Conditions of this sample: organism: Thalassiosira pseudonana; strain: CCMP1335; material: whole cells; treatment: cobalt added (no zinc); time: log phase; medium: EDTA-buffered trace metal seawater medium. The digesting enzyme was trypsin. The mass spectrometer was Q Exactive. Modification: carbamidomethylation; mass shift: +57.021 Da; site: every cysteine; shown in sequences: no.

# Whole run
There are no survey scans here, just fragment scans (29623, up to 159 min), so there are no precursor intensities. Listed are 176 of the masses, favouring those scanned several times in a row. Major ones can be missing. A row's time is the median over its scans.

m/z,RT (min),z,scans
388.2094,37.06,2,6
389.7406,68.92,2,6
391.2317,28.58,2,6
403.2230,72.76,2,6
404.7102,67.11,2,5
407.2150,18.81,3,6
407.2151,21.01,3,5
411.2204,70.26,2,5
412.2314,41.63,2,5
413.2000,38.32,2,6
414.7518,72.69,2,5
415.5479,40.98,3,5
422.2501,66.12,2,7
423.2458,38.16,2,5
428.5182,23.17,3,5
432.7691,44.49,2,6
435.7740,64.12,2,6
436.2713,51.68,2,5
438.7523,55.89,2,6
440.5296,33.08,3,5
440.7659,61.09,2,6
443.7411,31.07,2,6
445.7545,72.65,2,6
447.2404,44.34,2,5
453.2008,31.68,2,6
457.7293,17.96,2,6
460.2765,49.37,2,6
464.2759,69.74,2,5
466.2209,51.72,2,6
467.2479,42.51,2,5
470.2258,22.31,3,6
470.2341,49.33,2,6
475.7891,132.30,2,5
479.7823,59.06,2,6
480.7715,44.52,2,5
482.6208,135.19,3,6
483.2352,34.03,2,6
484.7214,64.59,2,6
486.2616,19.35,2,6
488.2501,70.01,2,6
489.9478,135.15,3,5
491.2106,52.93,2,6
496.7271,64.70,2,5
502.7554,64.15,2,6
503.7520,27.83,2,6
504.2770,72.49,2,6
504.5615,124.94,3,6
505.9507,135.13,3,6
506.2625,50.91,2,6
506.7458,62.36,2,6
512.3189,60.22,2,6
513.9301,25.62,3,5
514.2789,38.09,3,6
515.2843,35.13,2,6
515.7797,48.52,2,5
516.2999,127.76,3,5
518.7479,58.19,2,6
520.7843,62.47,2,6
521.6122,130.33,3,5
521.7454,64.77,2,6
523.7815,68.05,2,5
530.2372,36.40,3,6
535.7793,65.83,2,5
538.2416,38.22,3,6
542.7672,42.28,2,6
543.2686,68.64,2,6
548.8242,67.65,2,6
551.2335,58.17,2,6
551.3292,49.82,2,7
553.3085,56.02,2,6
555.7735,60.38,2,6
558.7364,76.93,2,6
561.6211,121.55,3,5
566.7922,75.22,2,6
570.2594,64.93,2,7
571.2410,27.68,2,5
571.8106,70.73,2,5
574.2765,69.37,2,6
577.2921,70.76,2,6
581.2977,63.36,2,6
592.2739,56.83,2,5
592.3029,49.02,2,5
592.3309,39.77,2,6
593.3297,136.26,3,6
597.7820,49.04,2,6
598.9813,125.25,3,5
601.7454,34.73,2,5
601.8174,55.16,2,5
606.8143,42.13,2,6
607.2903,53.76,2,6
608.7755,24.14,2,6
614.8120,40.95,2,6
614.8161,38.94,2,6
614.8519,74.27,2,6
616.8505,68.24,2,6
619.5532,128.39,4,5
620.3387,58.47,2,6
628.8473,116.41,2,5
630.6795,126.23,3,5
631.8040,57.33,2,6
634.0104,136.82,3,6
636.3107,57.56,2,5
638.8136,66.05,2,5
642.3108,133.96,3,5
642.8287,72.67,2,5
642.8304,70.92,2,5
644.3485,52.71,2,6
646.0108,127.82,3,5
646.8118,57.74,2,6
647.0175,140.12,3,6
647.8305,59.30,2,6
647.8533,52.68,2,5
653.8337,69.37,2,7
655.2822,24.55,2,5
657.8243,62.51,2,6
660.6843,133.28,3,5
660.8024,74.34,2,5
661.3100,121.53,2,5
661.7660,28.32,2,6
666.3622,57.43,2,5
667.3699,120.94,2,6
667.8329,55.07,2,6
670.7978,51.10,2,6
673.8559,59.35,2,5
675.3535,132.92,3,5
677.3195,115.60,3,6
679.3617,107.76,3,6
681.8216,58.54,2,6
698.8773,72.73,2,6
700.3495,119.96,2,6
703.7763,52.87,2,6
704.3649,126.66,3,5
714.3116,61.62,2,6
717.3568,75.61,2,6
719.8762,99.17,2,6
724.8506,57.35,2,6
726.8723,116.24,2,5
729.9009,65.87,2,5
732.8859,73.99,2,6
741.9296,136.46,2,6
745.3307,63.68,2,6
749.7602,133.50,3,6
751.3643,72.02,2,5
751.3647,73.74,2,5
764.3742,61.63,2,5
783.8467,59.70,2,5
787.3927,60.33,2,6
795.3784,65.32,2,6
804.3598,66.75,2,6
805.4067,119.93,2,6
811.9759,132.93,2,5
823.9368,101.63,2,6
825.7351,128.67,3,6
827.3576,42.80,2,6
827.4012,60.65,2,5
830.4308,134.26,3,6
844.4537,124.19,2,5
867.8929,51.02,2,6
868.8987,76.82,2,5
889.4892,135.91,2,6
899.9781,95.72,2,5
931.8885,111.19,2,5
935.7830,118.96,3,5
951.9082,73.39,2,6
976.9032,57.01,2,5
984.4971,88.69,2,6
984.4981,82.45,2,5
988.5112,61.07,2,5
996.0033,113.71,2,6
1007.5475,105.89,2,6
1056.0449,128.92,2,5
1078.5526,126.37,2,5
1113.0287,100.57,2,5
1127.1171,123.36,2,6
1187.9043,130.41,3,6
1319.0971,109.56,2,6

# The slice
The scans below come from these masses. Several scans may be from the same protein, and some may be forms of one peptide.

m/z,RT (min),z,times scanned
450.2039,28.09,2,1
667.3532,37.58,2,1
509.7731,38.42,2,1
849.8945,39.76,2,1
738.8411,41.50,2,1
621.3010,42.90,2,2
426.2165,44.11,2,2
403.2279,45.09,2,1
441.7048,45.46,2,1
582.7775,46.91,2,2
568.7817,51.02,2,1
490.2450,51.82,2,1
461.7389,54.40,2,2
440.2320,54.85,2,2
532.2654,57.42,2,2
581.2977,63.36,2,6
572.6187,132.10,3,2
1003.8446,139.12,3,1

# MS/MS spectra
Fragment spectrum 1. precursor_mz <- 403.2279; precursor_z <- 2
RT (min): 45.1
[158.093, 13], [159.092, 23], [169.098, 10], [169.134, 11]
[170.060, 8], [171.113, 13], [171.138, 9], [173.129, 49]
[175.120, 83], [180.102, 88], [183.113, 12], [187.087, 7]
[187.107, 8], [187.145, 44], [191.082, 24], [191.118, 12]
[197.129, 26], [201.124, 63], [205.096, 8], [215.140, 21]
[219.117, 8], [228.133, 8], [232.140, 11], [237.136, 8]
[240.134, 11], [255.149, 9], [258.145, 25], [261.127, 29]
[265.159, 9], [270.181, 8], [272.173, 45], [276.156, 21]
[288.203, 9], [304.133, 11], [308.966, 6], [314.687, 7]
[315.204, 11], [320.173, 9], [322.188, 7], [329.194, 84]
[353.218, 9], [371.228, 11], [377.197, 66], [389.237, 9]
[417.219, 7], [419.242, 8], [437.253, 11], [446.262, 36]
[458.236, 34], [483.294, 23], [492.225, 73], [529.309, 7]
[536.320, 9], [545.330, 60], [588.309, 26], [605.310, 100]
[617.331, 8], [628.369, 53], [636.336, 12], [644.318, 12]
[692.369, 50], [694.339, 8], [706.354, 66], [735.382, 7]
Fragment ions: 197.129 is b(2)-CH4SO | 258.145 is y(2)-H2O | 261.127 is b(2) | 276.156 is y(2) | 353.218 is b(4)-CH4SO | 371.228 is y(3)-H2O | 389.237 is y(3) | 417.219 is b(4) | 446.262 is y(4) | 545.330 is y(5) | 628.369 is y(6)-CH4SO | 692.369 is y(6)
Sequences that fit: {"IM[Oxidation]VGLEK": "fairly confident, 90%", "LM[Oxidation]VGLEK": "doubtful, 5%"}
Protein: Metalloprotease (ftsH, B8BVM2, Thalassiosira pseudonana)

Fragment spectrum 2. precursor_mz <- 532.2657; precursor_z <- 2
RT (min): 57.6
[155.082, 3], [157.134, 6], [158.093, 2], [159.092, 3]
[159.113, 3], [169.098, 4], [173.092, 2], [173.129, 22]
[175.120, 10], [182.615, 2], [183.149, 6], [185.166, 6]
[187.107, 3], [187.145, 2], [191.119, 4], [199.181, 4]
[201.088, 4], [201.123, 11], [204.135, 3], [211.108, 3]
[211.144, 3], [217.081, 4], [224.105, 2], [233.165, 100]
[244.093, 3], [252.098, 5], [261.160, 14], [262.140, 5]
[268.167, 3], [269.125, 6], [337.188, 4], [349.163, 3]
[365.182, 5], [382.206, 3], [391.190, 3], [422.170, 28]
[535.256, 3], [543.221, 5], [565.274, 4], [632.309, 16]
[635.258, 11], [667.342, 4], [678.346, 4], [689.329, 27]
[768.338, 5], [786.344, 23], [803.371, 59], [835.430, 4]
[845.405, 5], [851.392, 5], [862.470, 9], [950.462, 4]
Fragment ions: 155.082 is internal GP | 183.149 is internal PL-CO | 211.144 is internal PL | 233.165 is a(2) | 261.160 is b(2) | 262.140 is y(2) | 268.167 is internal GPL | 269.125 is internal NGP | 382.206 is internal INGP | 422.170 is y(3) | 535.256 is y(4) | 632.309 is y(5) | 689.329 is y(6) | 786.344 is y(7)-NH3 | 803.371 is y(7)
Sequences that fit: {"FINGPLCDK": "confident, 99%"}
Protein: Nitrate/nitrite transporter (NRT2, B5YNF5, Thalassiosira pseudonana)

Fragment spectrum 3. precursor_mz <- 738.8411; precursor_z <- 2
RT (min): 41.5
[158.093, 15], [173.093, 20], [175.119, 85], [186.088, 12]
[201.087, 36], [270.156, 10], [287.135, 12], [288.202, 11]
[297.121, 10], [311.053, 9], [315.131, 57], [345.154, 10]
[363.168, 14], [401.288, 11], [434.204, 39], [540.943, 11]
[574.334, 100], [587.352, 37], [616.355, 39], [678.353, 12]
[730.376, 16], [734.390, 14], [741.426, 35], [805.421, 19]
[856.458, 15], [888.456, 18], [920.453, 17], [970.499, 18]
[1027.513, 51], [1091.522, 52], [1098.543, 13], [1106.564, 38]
Fragment ions: 158.093 is y(1)-NH3 | 173.093 is a(2) | 175.119 is y(1) | 186.088 is internal NA | 201.087 is b(2) | 287.135 is a(3) | 288.202 is y(2) | 297.121 is b(3)-H2O | 315.131 is b(3) | 401.288 is y(3) | 587.352 is y(5) | 734.390 is y(6) | 741.426 is y(7)-CH4SO | 805.421 is y(7) | 856.458 is y(8)-CH4SO | 920.453 is y(8) | 970.499 is y(9)-CH4SO | 1027.513 is y(10)-CH4SO | 1091.522 is y(10)
Sequences that fit: {"AENAGNDAM[Oxidation]GEIIR": "confident, 99%"}
Protein: AAA+ ATPase domain-containing protein (THAPSDRAFT_32805, B8BWJ8, Thalassiosira pseudonana)

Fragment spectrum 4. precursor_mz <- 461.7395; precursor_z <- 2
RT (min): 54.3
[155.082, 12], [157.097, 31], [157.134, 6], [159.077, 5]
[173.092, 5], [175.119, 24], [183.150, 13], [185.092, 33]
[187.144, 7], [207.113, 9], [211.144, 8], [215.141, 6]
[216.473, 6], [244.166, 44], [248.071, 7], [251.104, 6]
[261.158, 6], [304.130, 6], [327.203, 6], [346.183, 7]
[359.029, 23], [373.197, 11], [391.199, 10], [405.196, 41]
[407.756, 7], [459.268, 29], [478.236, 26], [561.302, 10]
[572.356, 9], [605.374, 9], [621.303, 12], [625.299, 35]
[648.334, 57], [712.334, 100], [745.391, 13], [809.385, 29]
Fragment ions: 157.097 is internal PS-CO | 183.150 is a(2) | 185.092 is internal PS | 211.144 is b(2) | 244.166 is y(2) | 327.203 is y(3)-CH4SO | 373.197 is y(7)-CH4SO++ | 391.199 is y(3) | 405.196 is y(7)++ | 478.236 is y(4) | 561.302 is y(5)-CH4SO | 625.299 is y(5) | 648.334 is y(6)-CH4SO | 712.334 is y(6) | 745.391 is y(7)-CH4SO | 809.385 is y(7)
Sequences that fit: {"LPSFSM[Oxidation]PK": "confident, 99%"}
Protein: Uncharacterized protein (THAPSDRAFT_262032, B8C0Z7, Thalassiosira pseudonana)

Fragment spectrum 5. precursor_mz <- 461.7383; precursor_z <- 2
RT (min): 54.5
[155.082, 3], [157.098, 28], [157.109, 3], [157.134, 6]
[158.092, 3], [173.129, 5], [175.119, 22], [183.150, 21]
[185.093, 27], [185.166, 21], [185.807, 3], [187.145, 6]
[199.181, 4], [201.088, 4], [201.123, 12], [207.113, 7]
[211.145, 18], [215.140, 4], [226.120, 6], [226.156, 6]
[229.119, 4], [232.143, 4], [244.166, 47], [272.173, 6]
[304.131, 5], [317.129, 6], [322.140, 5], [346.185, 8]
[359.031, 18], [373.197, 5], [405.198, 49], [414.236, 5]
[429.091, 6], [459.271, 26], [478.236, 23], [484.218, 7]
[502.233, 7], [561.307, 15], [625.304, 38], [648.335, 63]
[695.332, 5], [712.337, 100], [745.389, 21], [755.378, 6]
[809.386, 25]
The same precursor as scan 4 and at about the same time. Shared peaks include that scan's b(2), y(2), y(4), y(5), y(6), y(7) and y(7)++.
Fragment ions: 157.098 is internal PS-CO | 183.150 is a(2) | 185.093 is internal PS | 211.145 is b(2) | 226.156 is y(2)-H2O | 244.166 is y(2) | 304.131 is internal SFS-H2O | 322.140 is internal SFS | 373.197 is y(7)-CH4SO++ | 405.198 is y(7)++ | 414.236 is y(4)-CH4SO | 478.236 is y(4) | 561.307 is y(5)-CH4SO | 625.304 is y(5) | 648.335 is y(6)-CH4SO | 712.337 is y(6) | 745.389 is y(7)-CH4SO | 809.386 is y(7)
Sequences that fit: {"LPSFSM[Oxidation]PK": "confident, 99%"}
Protein: Uncharacterized protein (THAPSDRAFT_262032, B8C0Z7, Thalassiosira pseudonana)

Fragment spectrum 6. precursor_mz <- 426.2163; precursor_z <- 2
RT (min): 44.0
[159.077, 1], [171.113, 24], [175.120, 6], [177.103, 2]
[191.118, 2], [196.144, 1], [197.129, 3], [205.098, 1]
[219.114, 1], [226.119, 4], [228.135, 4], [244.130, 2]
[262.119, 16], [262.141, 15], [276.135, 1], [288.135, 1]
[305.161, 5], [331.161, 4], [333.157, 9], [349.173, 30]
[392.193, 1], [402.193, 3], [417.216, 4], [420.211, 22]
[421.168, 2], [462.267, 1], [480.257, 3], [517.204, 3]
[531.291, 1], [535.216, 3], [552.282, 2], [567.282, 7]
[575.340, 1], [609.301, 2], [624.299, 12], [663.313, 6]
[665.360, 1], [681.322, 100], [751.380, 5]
Fragment ions: 159.077 is internal AS | 171.113 is b(2) | 177.103 is internal GF-CO | 191.118 is internal FA-CO | 205.098 is internal GF | 219.114 is internal FA | 228.135 is b(3) | 244.130 is y(2)-H2O | 262.119 is internal GGF | 262.141 is y(2) | 276.135 is internal GFA | 331.161 is y(3)-H2O | 333.157 is internal GGFA | 349.173 is y(3) | 417.216 is prec-H2O++ | 420.211 is y(4) | 567.282 is y(5) | 624.299 is y(6) | 663.313 is y(7)-H2O | 681.322 is y(7)
Sequences that fit: {"GLGGFASDK": "confident, 99%"}
Protein: a variant or close relative of Nitrate/nitrite transporter (NRT2, B5YNF5, Thalassiosira pseudonana)

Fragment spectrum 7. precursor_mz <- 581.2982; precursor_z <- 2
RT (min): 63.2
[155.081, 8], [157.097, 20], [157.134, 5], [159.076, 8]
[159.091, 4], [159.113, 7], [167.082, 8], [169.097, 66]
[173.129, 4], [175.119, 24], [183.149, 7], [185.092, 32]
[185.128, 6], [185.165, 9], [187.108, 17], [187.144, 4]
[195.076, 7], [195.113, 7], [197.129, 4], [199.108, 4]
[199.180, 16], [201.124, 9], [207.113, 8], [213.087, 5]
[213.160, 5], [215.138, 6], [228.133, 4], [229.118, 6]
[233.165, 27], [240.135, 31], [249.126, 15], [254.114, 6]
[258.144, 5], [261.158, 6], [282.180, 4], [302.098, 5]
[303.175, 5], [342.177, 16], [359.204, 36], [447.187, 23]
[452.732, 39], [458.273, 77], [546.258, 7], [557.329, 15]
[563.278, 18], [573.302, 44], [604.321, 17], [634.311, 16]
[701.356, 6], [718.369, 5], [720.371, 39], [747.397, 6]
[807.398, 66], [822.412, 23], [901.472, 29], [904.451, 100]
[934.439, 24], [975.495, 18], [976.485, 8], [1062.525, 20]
Fragment ions: 157.097 is internal PS-CO | 159.076 is internal SA | 159.113 is a(2) | 167.082 is internal PS-H2O | 169.097 is b(2)-H2O | 175.119 is y(1) | 185.092 is internal PS | 187.108 is b(2) | 197.129 is internal VP | 240.135 is b(3)-H2O | 258.144 is b(3) | 342.177 is y(3)-NH3 | 359.204 is y(3) | 447.187 is internal PSFD | 452.732 is y(8)++ | 458.273 is y(4) | 546.258 is internal PSFDV | 573.302 is y(5) | 720.371 is y(6) | 807.398 is y(7) | 904.451 is y(8) | 975.495 is y(9) | 1062.525 is y(10)
Sequences that fit: {"VSAPSFDVPSR": "confident, 99%"}
Protein: Uncharacterized protein (THAPSDRAFT_262032, B8C0Z7, Thalassiosira pseudonana)

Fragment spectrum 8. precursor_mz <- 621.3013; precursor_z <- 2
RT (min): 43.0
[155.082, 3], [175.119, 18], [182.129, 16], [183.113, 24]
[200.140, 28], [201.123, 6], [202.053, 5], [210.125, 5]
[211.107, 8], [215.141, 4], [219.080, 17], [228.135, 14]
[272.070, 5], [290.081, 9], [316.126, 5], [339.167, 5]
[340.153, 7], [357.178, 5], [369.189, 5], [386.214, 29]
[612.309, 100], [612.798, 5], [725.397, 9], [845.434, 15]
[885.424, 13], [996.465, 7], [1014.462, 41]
Fragment ions: 175.119 is y(1) | 200.140 is a(2) | 210.125 is b(2)-H2O | 211.107 is b(2)-NH3 | 228.135 is b(2) | 272.070 is internal EC-H2O | 290.081 is internal EC | 339.167 is b(3)-H2O | 340.153 is b(3)-NH3 | 357.178 is b(3) | 369.189 is y(3)-NH3 | 386.214 is y(3) | 612.309 is y(5) | 725.397 is y(6) | 885.424 is y(7) | 996.465 is y(8)-H2O | 1014.462 is y(8)
Sequences that fit: {"QVECLPEPNR": "confident, 99%"}
Protein: HisD, histidinol dehydrogenase (THAPS_269935, B5YLM0, Thalassiosira pseudonana)

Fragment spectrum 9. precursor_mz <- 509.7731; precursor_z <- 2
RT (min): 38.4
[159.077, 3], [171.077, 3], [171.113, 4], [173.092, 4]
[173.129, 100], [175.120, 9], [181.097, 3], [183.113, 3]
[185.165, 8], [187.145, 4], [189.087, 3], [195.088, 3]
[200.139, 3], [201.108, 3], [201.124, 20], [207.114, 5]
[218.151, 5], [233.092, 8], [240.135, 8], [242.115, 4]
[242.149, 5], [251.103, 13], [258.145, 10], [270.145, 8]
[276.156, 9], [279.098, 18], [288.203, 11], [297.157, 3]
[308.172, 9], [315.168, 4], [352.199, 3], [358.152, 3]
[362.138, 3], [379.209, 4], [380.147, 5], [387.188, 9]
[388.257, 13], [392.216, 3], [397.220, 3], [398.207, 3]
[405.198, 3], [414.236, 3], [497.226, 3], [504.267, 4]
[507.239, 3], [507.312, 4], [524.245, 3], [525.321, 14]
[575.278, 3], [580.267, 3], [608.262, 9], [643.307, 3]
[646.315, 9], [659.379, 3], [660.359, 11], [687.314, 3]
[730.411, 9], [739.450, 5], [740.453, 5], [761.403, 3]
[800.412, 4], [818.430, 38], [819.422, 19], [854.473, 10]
Fragment ions: 159.077 is internal GT | 171.113 is internal IG | 173.129 is a(2) | 183.113 is b(2)-H2O | 201.124 is b(2) | 240.135 is b(3)-H2O | 258.145 is b(3) | 276.156 is y(2) | 315.168 is internal GTGV | 387.188 is y(3)-H2O | 398.207 is b(5)-H2O | 405.198 is y(3) | 504.267 is y(4) | 660.359 is y(6) | 761.403 is y(7) | 800.412 is y(8)-H2O | 818.430 is y(8)
Sequences that fit: {"SIGTGVVEEK": "confident, 99%"}
Protein: EF-hand domain-containing protein (THAPSDRAFT_21594, B8BWS3, Thalassiosira pseudonana)

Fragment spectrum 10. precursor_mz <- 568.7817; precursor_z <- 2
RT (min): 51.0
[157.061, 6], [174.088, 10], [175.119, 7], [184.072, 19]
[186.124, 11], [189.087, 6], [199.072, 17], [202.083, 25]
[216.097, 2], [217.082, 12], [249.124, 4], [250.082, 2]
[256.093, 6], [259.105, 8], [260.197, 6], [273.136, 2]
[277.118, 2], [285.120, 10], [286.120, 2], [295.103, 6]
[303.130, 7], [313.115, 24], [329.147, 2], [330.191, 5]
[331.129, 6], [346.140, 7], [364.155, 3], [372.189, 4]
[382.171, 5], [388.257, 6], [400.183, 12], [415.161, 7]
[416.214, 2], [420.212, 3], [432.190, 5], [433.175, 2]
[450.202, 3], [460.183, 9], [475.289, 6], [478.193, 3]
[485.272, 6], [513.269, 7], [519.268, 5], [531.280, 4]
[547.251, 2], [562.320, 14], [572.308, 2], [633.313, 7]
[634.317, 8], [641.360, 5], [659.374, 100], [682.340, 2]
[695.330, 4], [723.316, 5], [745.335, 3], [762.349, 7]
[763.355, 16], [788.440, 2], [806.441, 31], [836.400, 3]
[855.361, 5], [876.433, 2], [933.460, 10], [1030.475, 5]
Fragment ions: 174.088 is a(3) | 184.072 is b(3)-H2O | 189.087 is internal SE-CO | 199.072 is internal SE-H2O | 202.083 is b(3) | 216.097 is internal SGA | 217.082 is internal SE | 249.124 is internal EF-CO | 260.197 is y(2) | 277.118 is internal EF | 303.130 is a(4) | 313.115 is b(4)-H2O | 329.147 is internal PSSG | 330.191 is y(7)++ | 331.129 is b(4) | 388.257 is y(4) | 400.183 is internal PSSGA | 450.202 is a(5) | 460.183 is b(5)-H2O | 475.289 is y(5) | 478.193 is b(5) | 513.269 is internal PSSGAL | 562.320 is y(6) | 641.360 is y(7)-H2O | 659.374 is y(7) | 788.440 is y(8)-H2O | 806.441 is y(8)
Sequences that fit: {"GGSEFPSSGALK": "confident, 99%"}
Protein: Superoxide dismutase (THAPSDRAFT_40713, B8C2J5, Thalassiosira pseudonana)

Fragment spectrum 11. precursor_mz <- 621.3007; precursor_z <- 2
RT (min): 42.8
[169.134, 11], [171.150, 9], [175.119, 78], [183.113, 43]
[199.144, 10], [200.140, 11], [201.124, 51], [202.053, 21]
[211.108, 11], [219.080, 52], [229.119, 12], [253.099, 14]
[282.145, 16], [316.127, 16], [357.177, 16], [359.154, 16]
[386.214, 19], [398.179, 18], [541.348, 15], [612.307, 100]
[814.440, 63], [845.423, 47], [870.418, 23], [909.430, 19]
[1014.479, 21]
Same precursor as scan 8 and at about the same time. The peaks in common include that scan's b(3), y(1), y(3), y(5) and y(8).
Fragment ions: 175.119 is y(1) | 200.140 is a(2) | 211.108 is b(2)-NH3 | 357.177 is b(3) | 386.214 is y(3) | 612.307 is y(5) | 1014.479 is y(8)
Sequences that fit: {"QVECLPEPNR": "fairly confident, 95%"}
Protein: HisD, histidinol dehydrogenase (THAPS_269935, B5YLM0, Thalassiosira pseudonana)

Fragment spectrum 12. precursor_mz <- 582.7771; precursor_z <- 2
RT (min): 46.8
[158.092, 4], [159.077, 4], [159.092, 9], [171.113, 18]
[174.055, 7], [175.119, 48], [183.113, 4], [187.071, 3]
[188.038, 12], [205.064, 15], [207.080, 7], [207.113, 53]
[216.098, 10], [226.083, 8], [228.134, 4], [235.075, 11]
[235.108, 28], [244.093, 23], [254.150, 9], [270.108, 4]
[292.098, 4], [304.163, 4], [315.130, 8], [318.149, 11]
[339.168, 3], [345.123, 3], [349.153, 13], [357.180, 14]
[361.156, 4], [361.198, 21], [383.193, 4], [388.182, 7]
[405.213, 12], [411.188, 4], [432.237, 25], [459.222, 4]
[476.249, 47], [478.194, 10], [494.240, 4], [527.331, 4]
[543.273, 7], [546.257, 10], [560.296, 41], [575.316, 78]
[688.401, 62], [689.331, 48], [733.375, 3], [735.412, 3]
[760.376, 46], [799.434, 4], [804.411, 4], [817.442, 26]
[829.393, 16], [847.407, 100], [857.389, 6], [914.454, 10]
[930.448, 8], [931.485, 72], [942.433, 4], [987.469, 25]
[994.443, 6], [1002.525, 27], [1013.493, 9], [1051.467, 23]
Fragment ions: 158.092 is y(1)-NH3 | 159.092 is imm(W) | 171.113 is b(2) | 175.119 is y(1) | 254.150 is b(3)-CH4SO | 292.098 is internal GM[Oxidation]S | 318.149 is b(3) | 361.198 is y(2) | 432.237 is y(3) | 543.273 is y(4)-NH3 | 560.296 is y(4) | 760.376 is y(6) | 829.393 is y(7)-H2O | 847.407 is y(7) | 930.448 is y(8)-CH4SO | 987.469 is y(9)-CH4SO | 994.443 is y(8) | 1051.467 is y(9)
Sequences that fit: {"LGM[Oxidation]SAEQAWR": "confident, 99%"}
Protein: Nitrate/nitrite transporter (NRT2, B5YNF5, Thalassiosira pseudonana)

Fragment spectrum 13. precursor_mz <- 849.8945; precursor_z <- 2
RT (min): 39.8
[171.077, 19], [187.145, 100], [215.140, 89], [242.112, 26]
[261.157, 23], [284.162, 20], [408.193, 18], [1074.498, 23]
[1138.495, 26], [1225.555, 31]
Fragment ions: 187.145 is a(2) | 215.140 is b(2) | 261.157 is y(3) | 284.162 is b(3)-H2O | 408.193 is y(4) | 1138.495 is y(11) | 1225.555 is y(12)
Sequences that fit: {"TLSTASSESDAQLM[Oxidation]GGK": "fairly confident, 90%"}
Protein: Cytochrome c-552/DMSO reductase-like haem-binding domain-containing protein (THAPSDRAFT_21306, B8BUJ6, Thalassiosira pseudonana)

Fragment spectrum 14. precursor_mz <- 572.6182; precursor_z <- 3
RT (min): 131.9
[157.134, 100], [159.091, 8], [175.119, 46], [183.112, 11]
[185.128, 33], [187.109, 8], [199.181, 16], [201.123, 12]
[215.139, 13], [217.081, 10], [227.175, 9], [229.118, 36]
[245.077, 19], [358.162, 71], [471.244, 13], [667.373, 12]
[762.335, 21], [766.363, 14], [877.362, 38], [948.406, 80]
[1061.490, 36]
Fragment ions: 157.134 is a(2) | 175.119 is y(1) | 185.128 is b(2) | 199.181 is internal IL-CO | 201.123 is internal LD-CO | 217.081 is internal DE-CO | 227.175 is internal IL | 229.118 is internal LD | 245.077 is internal DE | 358.162 is internal LDE | 471.244 is internal ILDE | 762.335 is y(6) | 766.363 is y(13)++ | 877.362 is y(7) | 948.406 is y(8) | 1061.490 is y(9)
Sequences that fit: {"AILDELLADDDDNKR": "fairly confident, 90%"}
Protein: HisD, histidinol dehydrogenase (THAPS_269935, B5YLM0, Thalassiosira pseudonana)

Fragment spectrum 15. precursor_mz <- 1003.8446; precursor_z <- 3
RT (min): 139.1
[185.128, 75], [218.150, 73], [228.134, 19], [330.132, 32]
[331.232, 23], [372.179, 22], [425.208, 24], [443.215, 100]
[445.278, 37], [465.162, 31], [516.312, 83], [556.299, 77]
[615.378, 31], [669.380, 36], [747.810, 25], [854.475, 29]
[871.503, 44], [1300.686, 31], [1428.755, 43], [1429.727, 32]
Fragment ions: 185.128 is b(2) | 218.150 is y(2) | 228.134 is internal QV | 330.132 is internal AEE | 331.232 is y(3) | 372.179 is internal EEL | 425.208 is b(4)-H2O | 443.215 is b(4) | 445.278 is y(4) | 465.162 is internal YGED | 516.312 is y(5) | 556.299 is b(5) | 615.378 is y(6) | 669.380 is b(6) | 854.475 is y(8)-NH3 | 871.503 is y(8) | 1300.686 is y(12) | 1428.755 is y(14)
Sequences that fit: {"LAEELIYGEDFVTTGASNDIQQVANIAK": "fairly confident, 90%"}
Protein: Metalloprotease (ftsH, B8BVM2, Thalassiosira pseudonana)

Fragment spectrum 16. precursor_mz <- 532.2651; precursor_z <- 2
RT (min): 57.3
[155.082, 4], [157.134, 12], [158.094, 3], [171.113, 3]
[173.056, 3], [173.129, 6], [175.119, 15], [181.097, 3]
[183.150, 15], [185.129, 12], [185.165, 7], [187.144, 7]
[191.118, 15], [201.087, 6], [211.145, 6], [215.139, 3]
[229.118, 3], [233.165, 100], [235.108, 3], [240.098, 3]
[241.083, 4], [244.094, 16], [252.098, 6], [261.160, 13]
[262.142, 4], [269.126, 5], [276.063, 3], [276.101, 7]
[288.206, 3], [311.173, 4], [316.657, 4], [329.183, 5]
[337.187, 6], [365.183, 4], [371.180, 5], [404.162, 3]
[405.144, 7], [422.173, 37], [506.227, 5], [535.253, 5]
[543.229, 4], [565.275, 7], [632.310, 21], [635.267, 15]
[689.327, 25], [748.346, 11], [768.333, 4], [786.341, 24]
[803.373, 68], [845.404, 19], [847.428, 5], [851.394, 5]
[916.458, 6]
The same precursor as scan 2 and at about the same time. Shared peaks include that scan's b(2), y(2), y(3), y(4), y(5), y(6) and y(7).
Fragment ions: 155.082 is internal GP | 183.150 is internal PL-CO | 211.145 is internal PL | 233.165 is a(2) | 261.160 is b(2) | 262.142 is y(2) | 269.126 is internal NGP | 316.657 is y(5)++ | 404.162 is y(3)-H2O | 405.144 is y(3)-NH3 | 422.173 is y(3) | 535.253 is y(4) | 632.310 is y(5) | 689.327 is y(6) | 786.341 is y(7)-NH3 | 803.373 is y(7) | 916.458 is y(8)
Sequences that fit: {"FINGPLCDK": "confident, 99%"}
Protein: Nitrate/nitrite transporter (NRT2, B5YNF5, Thalassiosira pseudonana)

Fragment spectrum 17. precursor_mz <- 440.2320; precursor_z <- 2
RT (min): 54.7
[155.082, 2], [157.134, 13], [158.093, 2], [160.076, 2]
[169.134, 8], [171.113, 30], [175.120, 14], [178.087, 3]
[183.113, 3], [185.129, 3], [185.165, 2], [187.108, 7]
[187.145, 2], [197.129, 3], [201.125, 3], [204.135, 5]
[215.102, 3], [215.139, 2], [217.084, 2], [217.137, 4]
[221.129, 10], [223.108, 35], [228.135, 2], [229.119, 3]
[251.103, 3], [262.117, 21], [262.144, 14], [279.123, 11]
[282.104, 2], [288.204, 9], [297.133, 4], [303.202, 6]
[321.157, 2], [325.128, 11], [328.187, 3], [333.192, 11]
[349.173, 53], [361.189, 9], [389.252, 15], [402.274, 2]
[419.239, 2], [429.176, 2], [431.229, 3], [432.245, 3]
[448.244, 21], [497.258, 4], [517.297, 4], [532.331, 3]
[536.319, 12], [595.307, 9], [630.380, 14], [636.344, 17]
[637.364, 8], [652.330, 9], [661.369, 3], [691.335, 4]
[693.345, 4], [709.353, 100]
Fragment ions: 171.113 is b(2) | 187.108 is internal VS | 228.135 is b(3) | 262.117 is internal GGF | 262.144 is y(2) | 349.173 is y(3) | 361.189 is internal GGFV | 431.229 is prec-H2O++ | 448.244 is y(4) | 595.307 is y(5) | 652.330 is y(6) | 691.335 is y(7)-H2O | 709.353 is y(7)
Sequences that fit: {"GLGGFVSDK": "confident, 99%"}
Protein: Nitrate/nitrite transporter (NRT2, B5YNF5, Thalassiosira pseudonana)

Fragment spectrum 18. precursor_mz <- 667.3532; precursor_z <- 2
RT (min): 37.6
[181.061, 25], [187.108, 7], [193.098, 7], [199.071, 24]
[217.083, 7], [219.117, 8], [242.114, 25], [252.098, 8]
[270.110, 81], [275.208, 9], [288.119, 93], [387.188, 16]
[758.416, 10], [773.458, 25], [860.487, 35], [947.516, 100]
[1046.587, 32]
Fragment ions: 187.108 is internal VS | 199.071 is b(2)-H2O | 217.083 is b(2) | 270.110 is b(3)-H2O | 275.208 is y(2) | 288.119 is b(3) | 387.188 is b(4) | 773.458 is y(7) | 860.487 is y(8) | 947.516 is y(9) | 1046.587 is y(10)
Sequences that fit: {"[Acetyl]-SSAVSSGQAEIKK": "confident, 99%"}
Protein: Nitrate/nitrite transporter (NRT2, B5YNF5, Thalassiosira pseudonana)

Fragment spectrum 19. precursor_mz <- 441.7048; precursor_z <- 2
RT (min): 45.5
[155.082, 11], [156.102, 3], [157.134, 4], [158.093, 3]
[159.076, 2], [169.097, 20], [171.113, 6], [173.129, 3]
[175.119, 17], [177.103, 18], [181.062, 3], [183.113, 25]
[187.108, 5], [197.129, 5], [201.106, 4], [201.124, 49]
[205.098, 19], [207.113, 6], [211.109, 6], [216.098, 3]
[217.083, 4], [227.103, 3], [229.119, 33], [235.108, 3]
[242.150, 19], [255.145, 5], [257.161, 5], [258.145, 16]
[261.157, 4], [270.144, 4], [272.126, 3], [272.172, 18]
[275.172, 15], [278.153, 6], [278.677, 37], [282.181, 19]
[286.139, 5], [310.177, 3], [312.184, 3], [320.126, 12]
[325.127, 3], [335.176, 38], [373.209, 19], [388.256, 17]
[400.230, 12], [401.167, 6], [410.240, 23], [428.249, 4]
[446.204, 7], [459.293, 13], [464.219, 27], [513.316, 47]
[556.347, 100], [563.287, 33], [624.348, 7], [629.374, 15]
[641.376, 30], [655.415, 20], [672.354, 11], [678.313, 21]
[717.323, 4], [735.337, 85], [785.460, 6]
Fragment ions: 177.103 is a(2) | 205.098 is b(2) | 272.126 is internal GDV | 278.153 is y(2) | 286.139 is internal VEG | 320.126 is b(3) | 335.176 is y(3) | 401.167 is internal GDVE | 446.204 is y(4)-H2O | 464.219 is y(4) | 563.287 is y(5) | 678.313 is y(6) | 717.323 is y(7)-H2O | 735.337 is y(7)
Sequences that fit: {"FGDVEGMK": "confident, 99%"}
Protein: Superoxide dismutase (THAPSDRAFT_40713, B8C2J5, Thalassiosira pseudonana)

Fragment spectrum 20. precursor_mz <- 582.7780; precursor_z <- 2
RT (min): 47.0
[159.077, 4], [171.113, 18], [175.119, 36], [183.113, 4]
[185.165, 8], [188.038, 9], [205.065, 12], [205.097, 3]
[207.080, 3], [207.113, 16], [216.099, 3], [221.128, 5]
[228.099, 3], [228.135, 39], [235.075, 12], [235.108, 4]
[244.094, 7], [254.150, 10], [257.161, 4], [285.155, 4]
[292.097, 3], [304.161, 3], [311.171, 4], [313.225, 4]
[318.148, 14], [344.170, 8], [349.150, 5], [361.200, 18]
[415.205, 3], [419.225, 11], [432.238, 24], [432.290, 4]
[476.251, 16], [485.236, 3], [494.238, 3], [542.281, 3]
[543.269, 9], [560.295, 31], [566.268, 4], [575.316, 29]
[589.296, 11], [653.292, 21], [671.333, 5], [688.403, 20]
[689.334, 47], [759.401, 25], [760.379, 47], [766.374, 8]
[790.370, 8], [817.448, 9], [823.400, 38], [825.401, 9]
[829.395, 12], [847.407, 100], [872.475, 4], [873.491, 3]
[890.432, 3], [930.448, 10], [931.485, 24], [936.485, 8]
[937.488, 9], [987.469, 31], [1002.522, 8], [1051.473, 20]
Same precursor as scan 12 and at about the same time. Shared peaks include that scan's b(3), y(1), y(2), y(3), y(4), y(6), y(7) and y(9).
Fragment ions: 159.077 is internal SA | 171.113 is b(2) | 175.119 is y(1) | 205.065 is internal GM[Oxidation] | 207.080 is internal M[Oxidation]S-CO | 235.075 is internal M[Oxidation]S | 254.150 is b(3)-CH4SO | 292.097 is internal GM[Oxidation]S | 318.148 is b(3) | 344.170 is y(2)-NH3 | 361.200 is y(2) | 415.205 is y(3)-NH3 | 432.238 is y(3) | 542.281 is y(4)-H2O | 543.269 is y(4)-NH3 | 560.295 is y(4) | 671.333 is y(5)-H2O | 689.334 is y(5) | 760.379 is y(6) | 829.395 is y(7)-H2O | 847.407 is y(7) | 930.448 is y(8)-CH4SO | 987.469 is y(9)-CH4SO | 1051.473 is y(9)
Sequences that fit: {"LGM[Oxidation]SAEQAWR": "confident, 99%"}
Protein: Nitrate/nitrite transporter (NRT2, B5YNF5, Thalassiosira pseudonana)
Probable co-eluting peptide: AGVIGLSM[Oxidation]SNAK, charge 2, m/z 582.31; its peaks: 228.135 is b(3) | 419.225 is y(4) | 653.292 is y(6) | 766.374 is y(7) | 823.400 is y(8) | 936.485 is y(9)

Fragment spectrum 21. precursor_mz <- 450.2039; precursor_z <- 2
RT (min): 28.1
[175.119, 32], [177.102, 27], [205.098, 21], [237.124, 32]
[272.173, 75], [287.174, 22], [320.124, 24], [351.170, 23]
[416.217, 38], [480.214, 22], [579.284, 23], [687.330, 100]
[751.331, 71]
Fragment ions: 177.102 is a(2) | 205.098 is b(2) | 287.174 is y(3)-CH4SO | 320.124 is b(3) | 351.170 is y(3) | 416.217 is y(4)-CH4SO | 480.214 is y(4) | 579.284 is y(5) | 687.330 is y(7)-CH4SO | 751.331 is y(7)
Sequences that fit: {"FGDVEGM[Oxidation]K selected as M+1": "confident, 99%"}
Protein: Superoxide dismutase (THAPSDRAFT_40713, B8C2J5, Thalassiosira pseudonana)

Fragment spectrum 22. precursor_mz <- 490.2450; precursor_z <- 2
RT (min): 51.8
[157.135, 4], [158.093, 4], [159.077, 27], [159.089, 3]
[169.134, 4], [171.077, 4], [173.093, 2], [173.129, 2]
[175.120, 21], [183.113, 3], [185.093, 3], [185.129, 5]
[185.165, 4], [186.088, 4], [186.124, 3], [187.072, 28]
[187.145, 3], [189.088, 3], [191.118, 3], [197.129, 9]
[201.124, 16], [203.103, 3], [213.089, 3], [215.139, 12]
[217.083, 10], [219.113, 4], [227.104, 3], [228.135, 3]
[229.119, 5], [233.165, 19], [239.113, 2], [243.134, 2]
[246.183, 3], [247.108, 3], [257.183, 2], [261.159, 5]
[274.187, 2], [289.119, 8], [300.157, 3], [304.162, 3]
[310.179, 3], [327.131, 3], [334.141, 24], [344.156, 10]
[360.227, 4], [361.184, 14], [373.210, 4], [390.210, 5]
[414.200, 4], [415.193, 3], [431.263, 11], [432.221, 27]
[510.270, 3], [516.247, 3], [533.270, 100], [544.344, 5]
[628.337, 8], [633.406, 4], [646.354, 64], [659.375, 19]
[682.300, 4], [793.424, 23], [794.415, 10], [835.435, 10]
Fragment ions: 158.093 is y(1)-NH3 | 159.077 is a(2) | 173.093 is internal TA | 175.120 is y(1) | 187.072 is b(2) | 187.145 is internal LT-CO | 191.118 is internal AF-CO | 197.129 is internal LT-H2O | 215.139 is internal LT | 219.113 is internal AF | 233.165 is internal FL-CO | 261.159 is internal FL | 304.162 is y(2) | 334.141 is b(3) | 344.156 is y(3)-NH3 | 361.184 is y(3) | 415.193 is y(4)-NH3 | 432.221 is y(4) | 516.247 is y(5)-NH3 | 533.270 is y(5) | 628.337 is y(6)-H2O | 646.354 is y(6) | 793.424 is y(7)
Sequences that fit: {"DAFLTAGER": "confident, 99%"}
Protein: Proteasome subunit beta (THAPSDRAFT_267922, B8BSP9, Thalassiosira pseudonana)

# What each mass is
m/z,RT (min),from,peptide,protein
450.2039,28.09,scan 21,FGDVEGM[Oxidation]K selected as M+1,Superoxide dismutase (B8C2J5)
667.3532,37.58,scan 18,[Acetyl]-SSAVSSGQAEIKK,NRT2
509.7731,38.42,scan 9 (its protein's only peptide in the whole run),SIGTGVVEEK,EF-hand domain-containing protein (B8BWS3) (rests on one peptide)
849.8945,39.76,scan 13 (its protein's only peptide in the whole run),TLSTASSESDAQLM[Oxidation]GGK,Cytochrome c-552/DMSO reductase-like haem-binding domain-containing protein (B8BUJ6) (rests on one peptide)
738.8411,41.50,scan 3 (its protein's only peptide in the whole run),AENAGNDAM[Oxidation]GEIIR,AAA+ ATPase domain-containing protein (B8BWJ8) (rests on one peptide)
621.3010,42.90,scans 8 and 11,QVECLPEPNR,"HisD, histidinol dehydrogenase (B5YLM0)"
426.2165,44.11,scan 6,GLGGFASDK,a variant or close relative of NRT2
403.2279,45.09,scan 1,IM[Oxidation]VGLEK,ftsH
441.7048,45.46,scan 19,FGDVEGMK,Superoxide dismutase (B8C2J5)
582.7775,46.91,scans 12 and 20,LGM[Oxidation]SAEQAWR,NRT2
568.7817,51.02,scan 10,GGSEFPSSGALK,Superoxide dismutase (B8C2J5)
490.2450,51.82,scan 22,DAFLTAGER,Proteasome subunit beta (B8BSP9)
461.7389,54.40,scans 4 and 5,LPSFSM[Oxidation]PK,Uncharacterized protein (B8C0Z7)
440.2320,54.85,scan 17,GLGGFVSDK,NRT2
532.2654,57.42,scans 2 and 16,FINGPLCDK,NRT2
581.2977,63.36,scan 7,VSAPSFDVPSR,Uncharacterized protein (B8C0Z7)
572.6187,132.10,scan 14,AILDELLADDDDNKR,"HisD, histidinol dehydrogenase (B5YLM0)"
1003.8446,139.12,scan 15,LAEELIYGEDFVTTGASNDIQQVANIAK,ftsH

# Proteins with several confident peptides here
- Scans 1 and 15: 2 peptides of Metalloprotease (ftsH, B8BVM2, Thalassiosira pseudonana). These scans cover residues 370-376 and 458-485 of its 581 residues.
- Scans 2, 6, 12, 16, 17, 18 and 20: 5 peptides of Nitrate/nitrite transporter (NRT2, B5YNF5, Thalassiosira pseudonana) or of its close relatives.
- Scans 4, 5 and 7: 2 peptides of Uncharacterized protein (THAPSDRAFT_262032, B8C0Z7, Thalassiosira pseudonana). These scans cover residues 289-296 and 322-332 of its 413 residues.
- Scans 8, 11 and 14: 2 peptides of HisD, histidinol dehydrogenase (THAPS_269935, B5YLM0, Thalassiosira pseudonana). These scans cover residues 28-42 and 298-307 of its 441 residues.
- Scans 10, 19 and 21: 2 peptides of Superoxide dismutase (THAPSDRAFT_40713, B8C2J5, Thalassiosira pseudonana). These scans cover residues 125-136 and 143-150 of its 241 residues.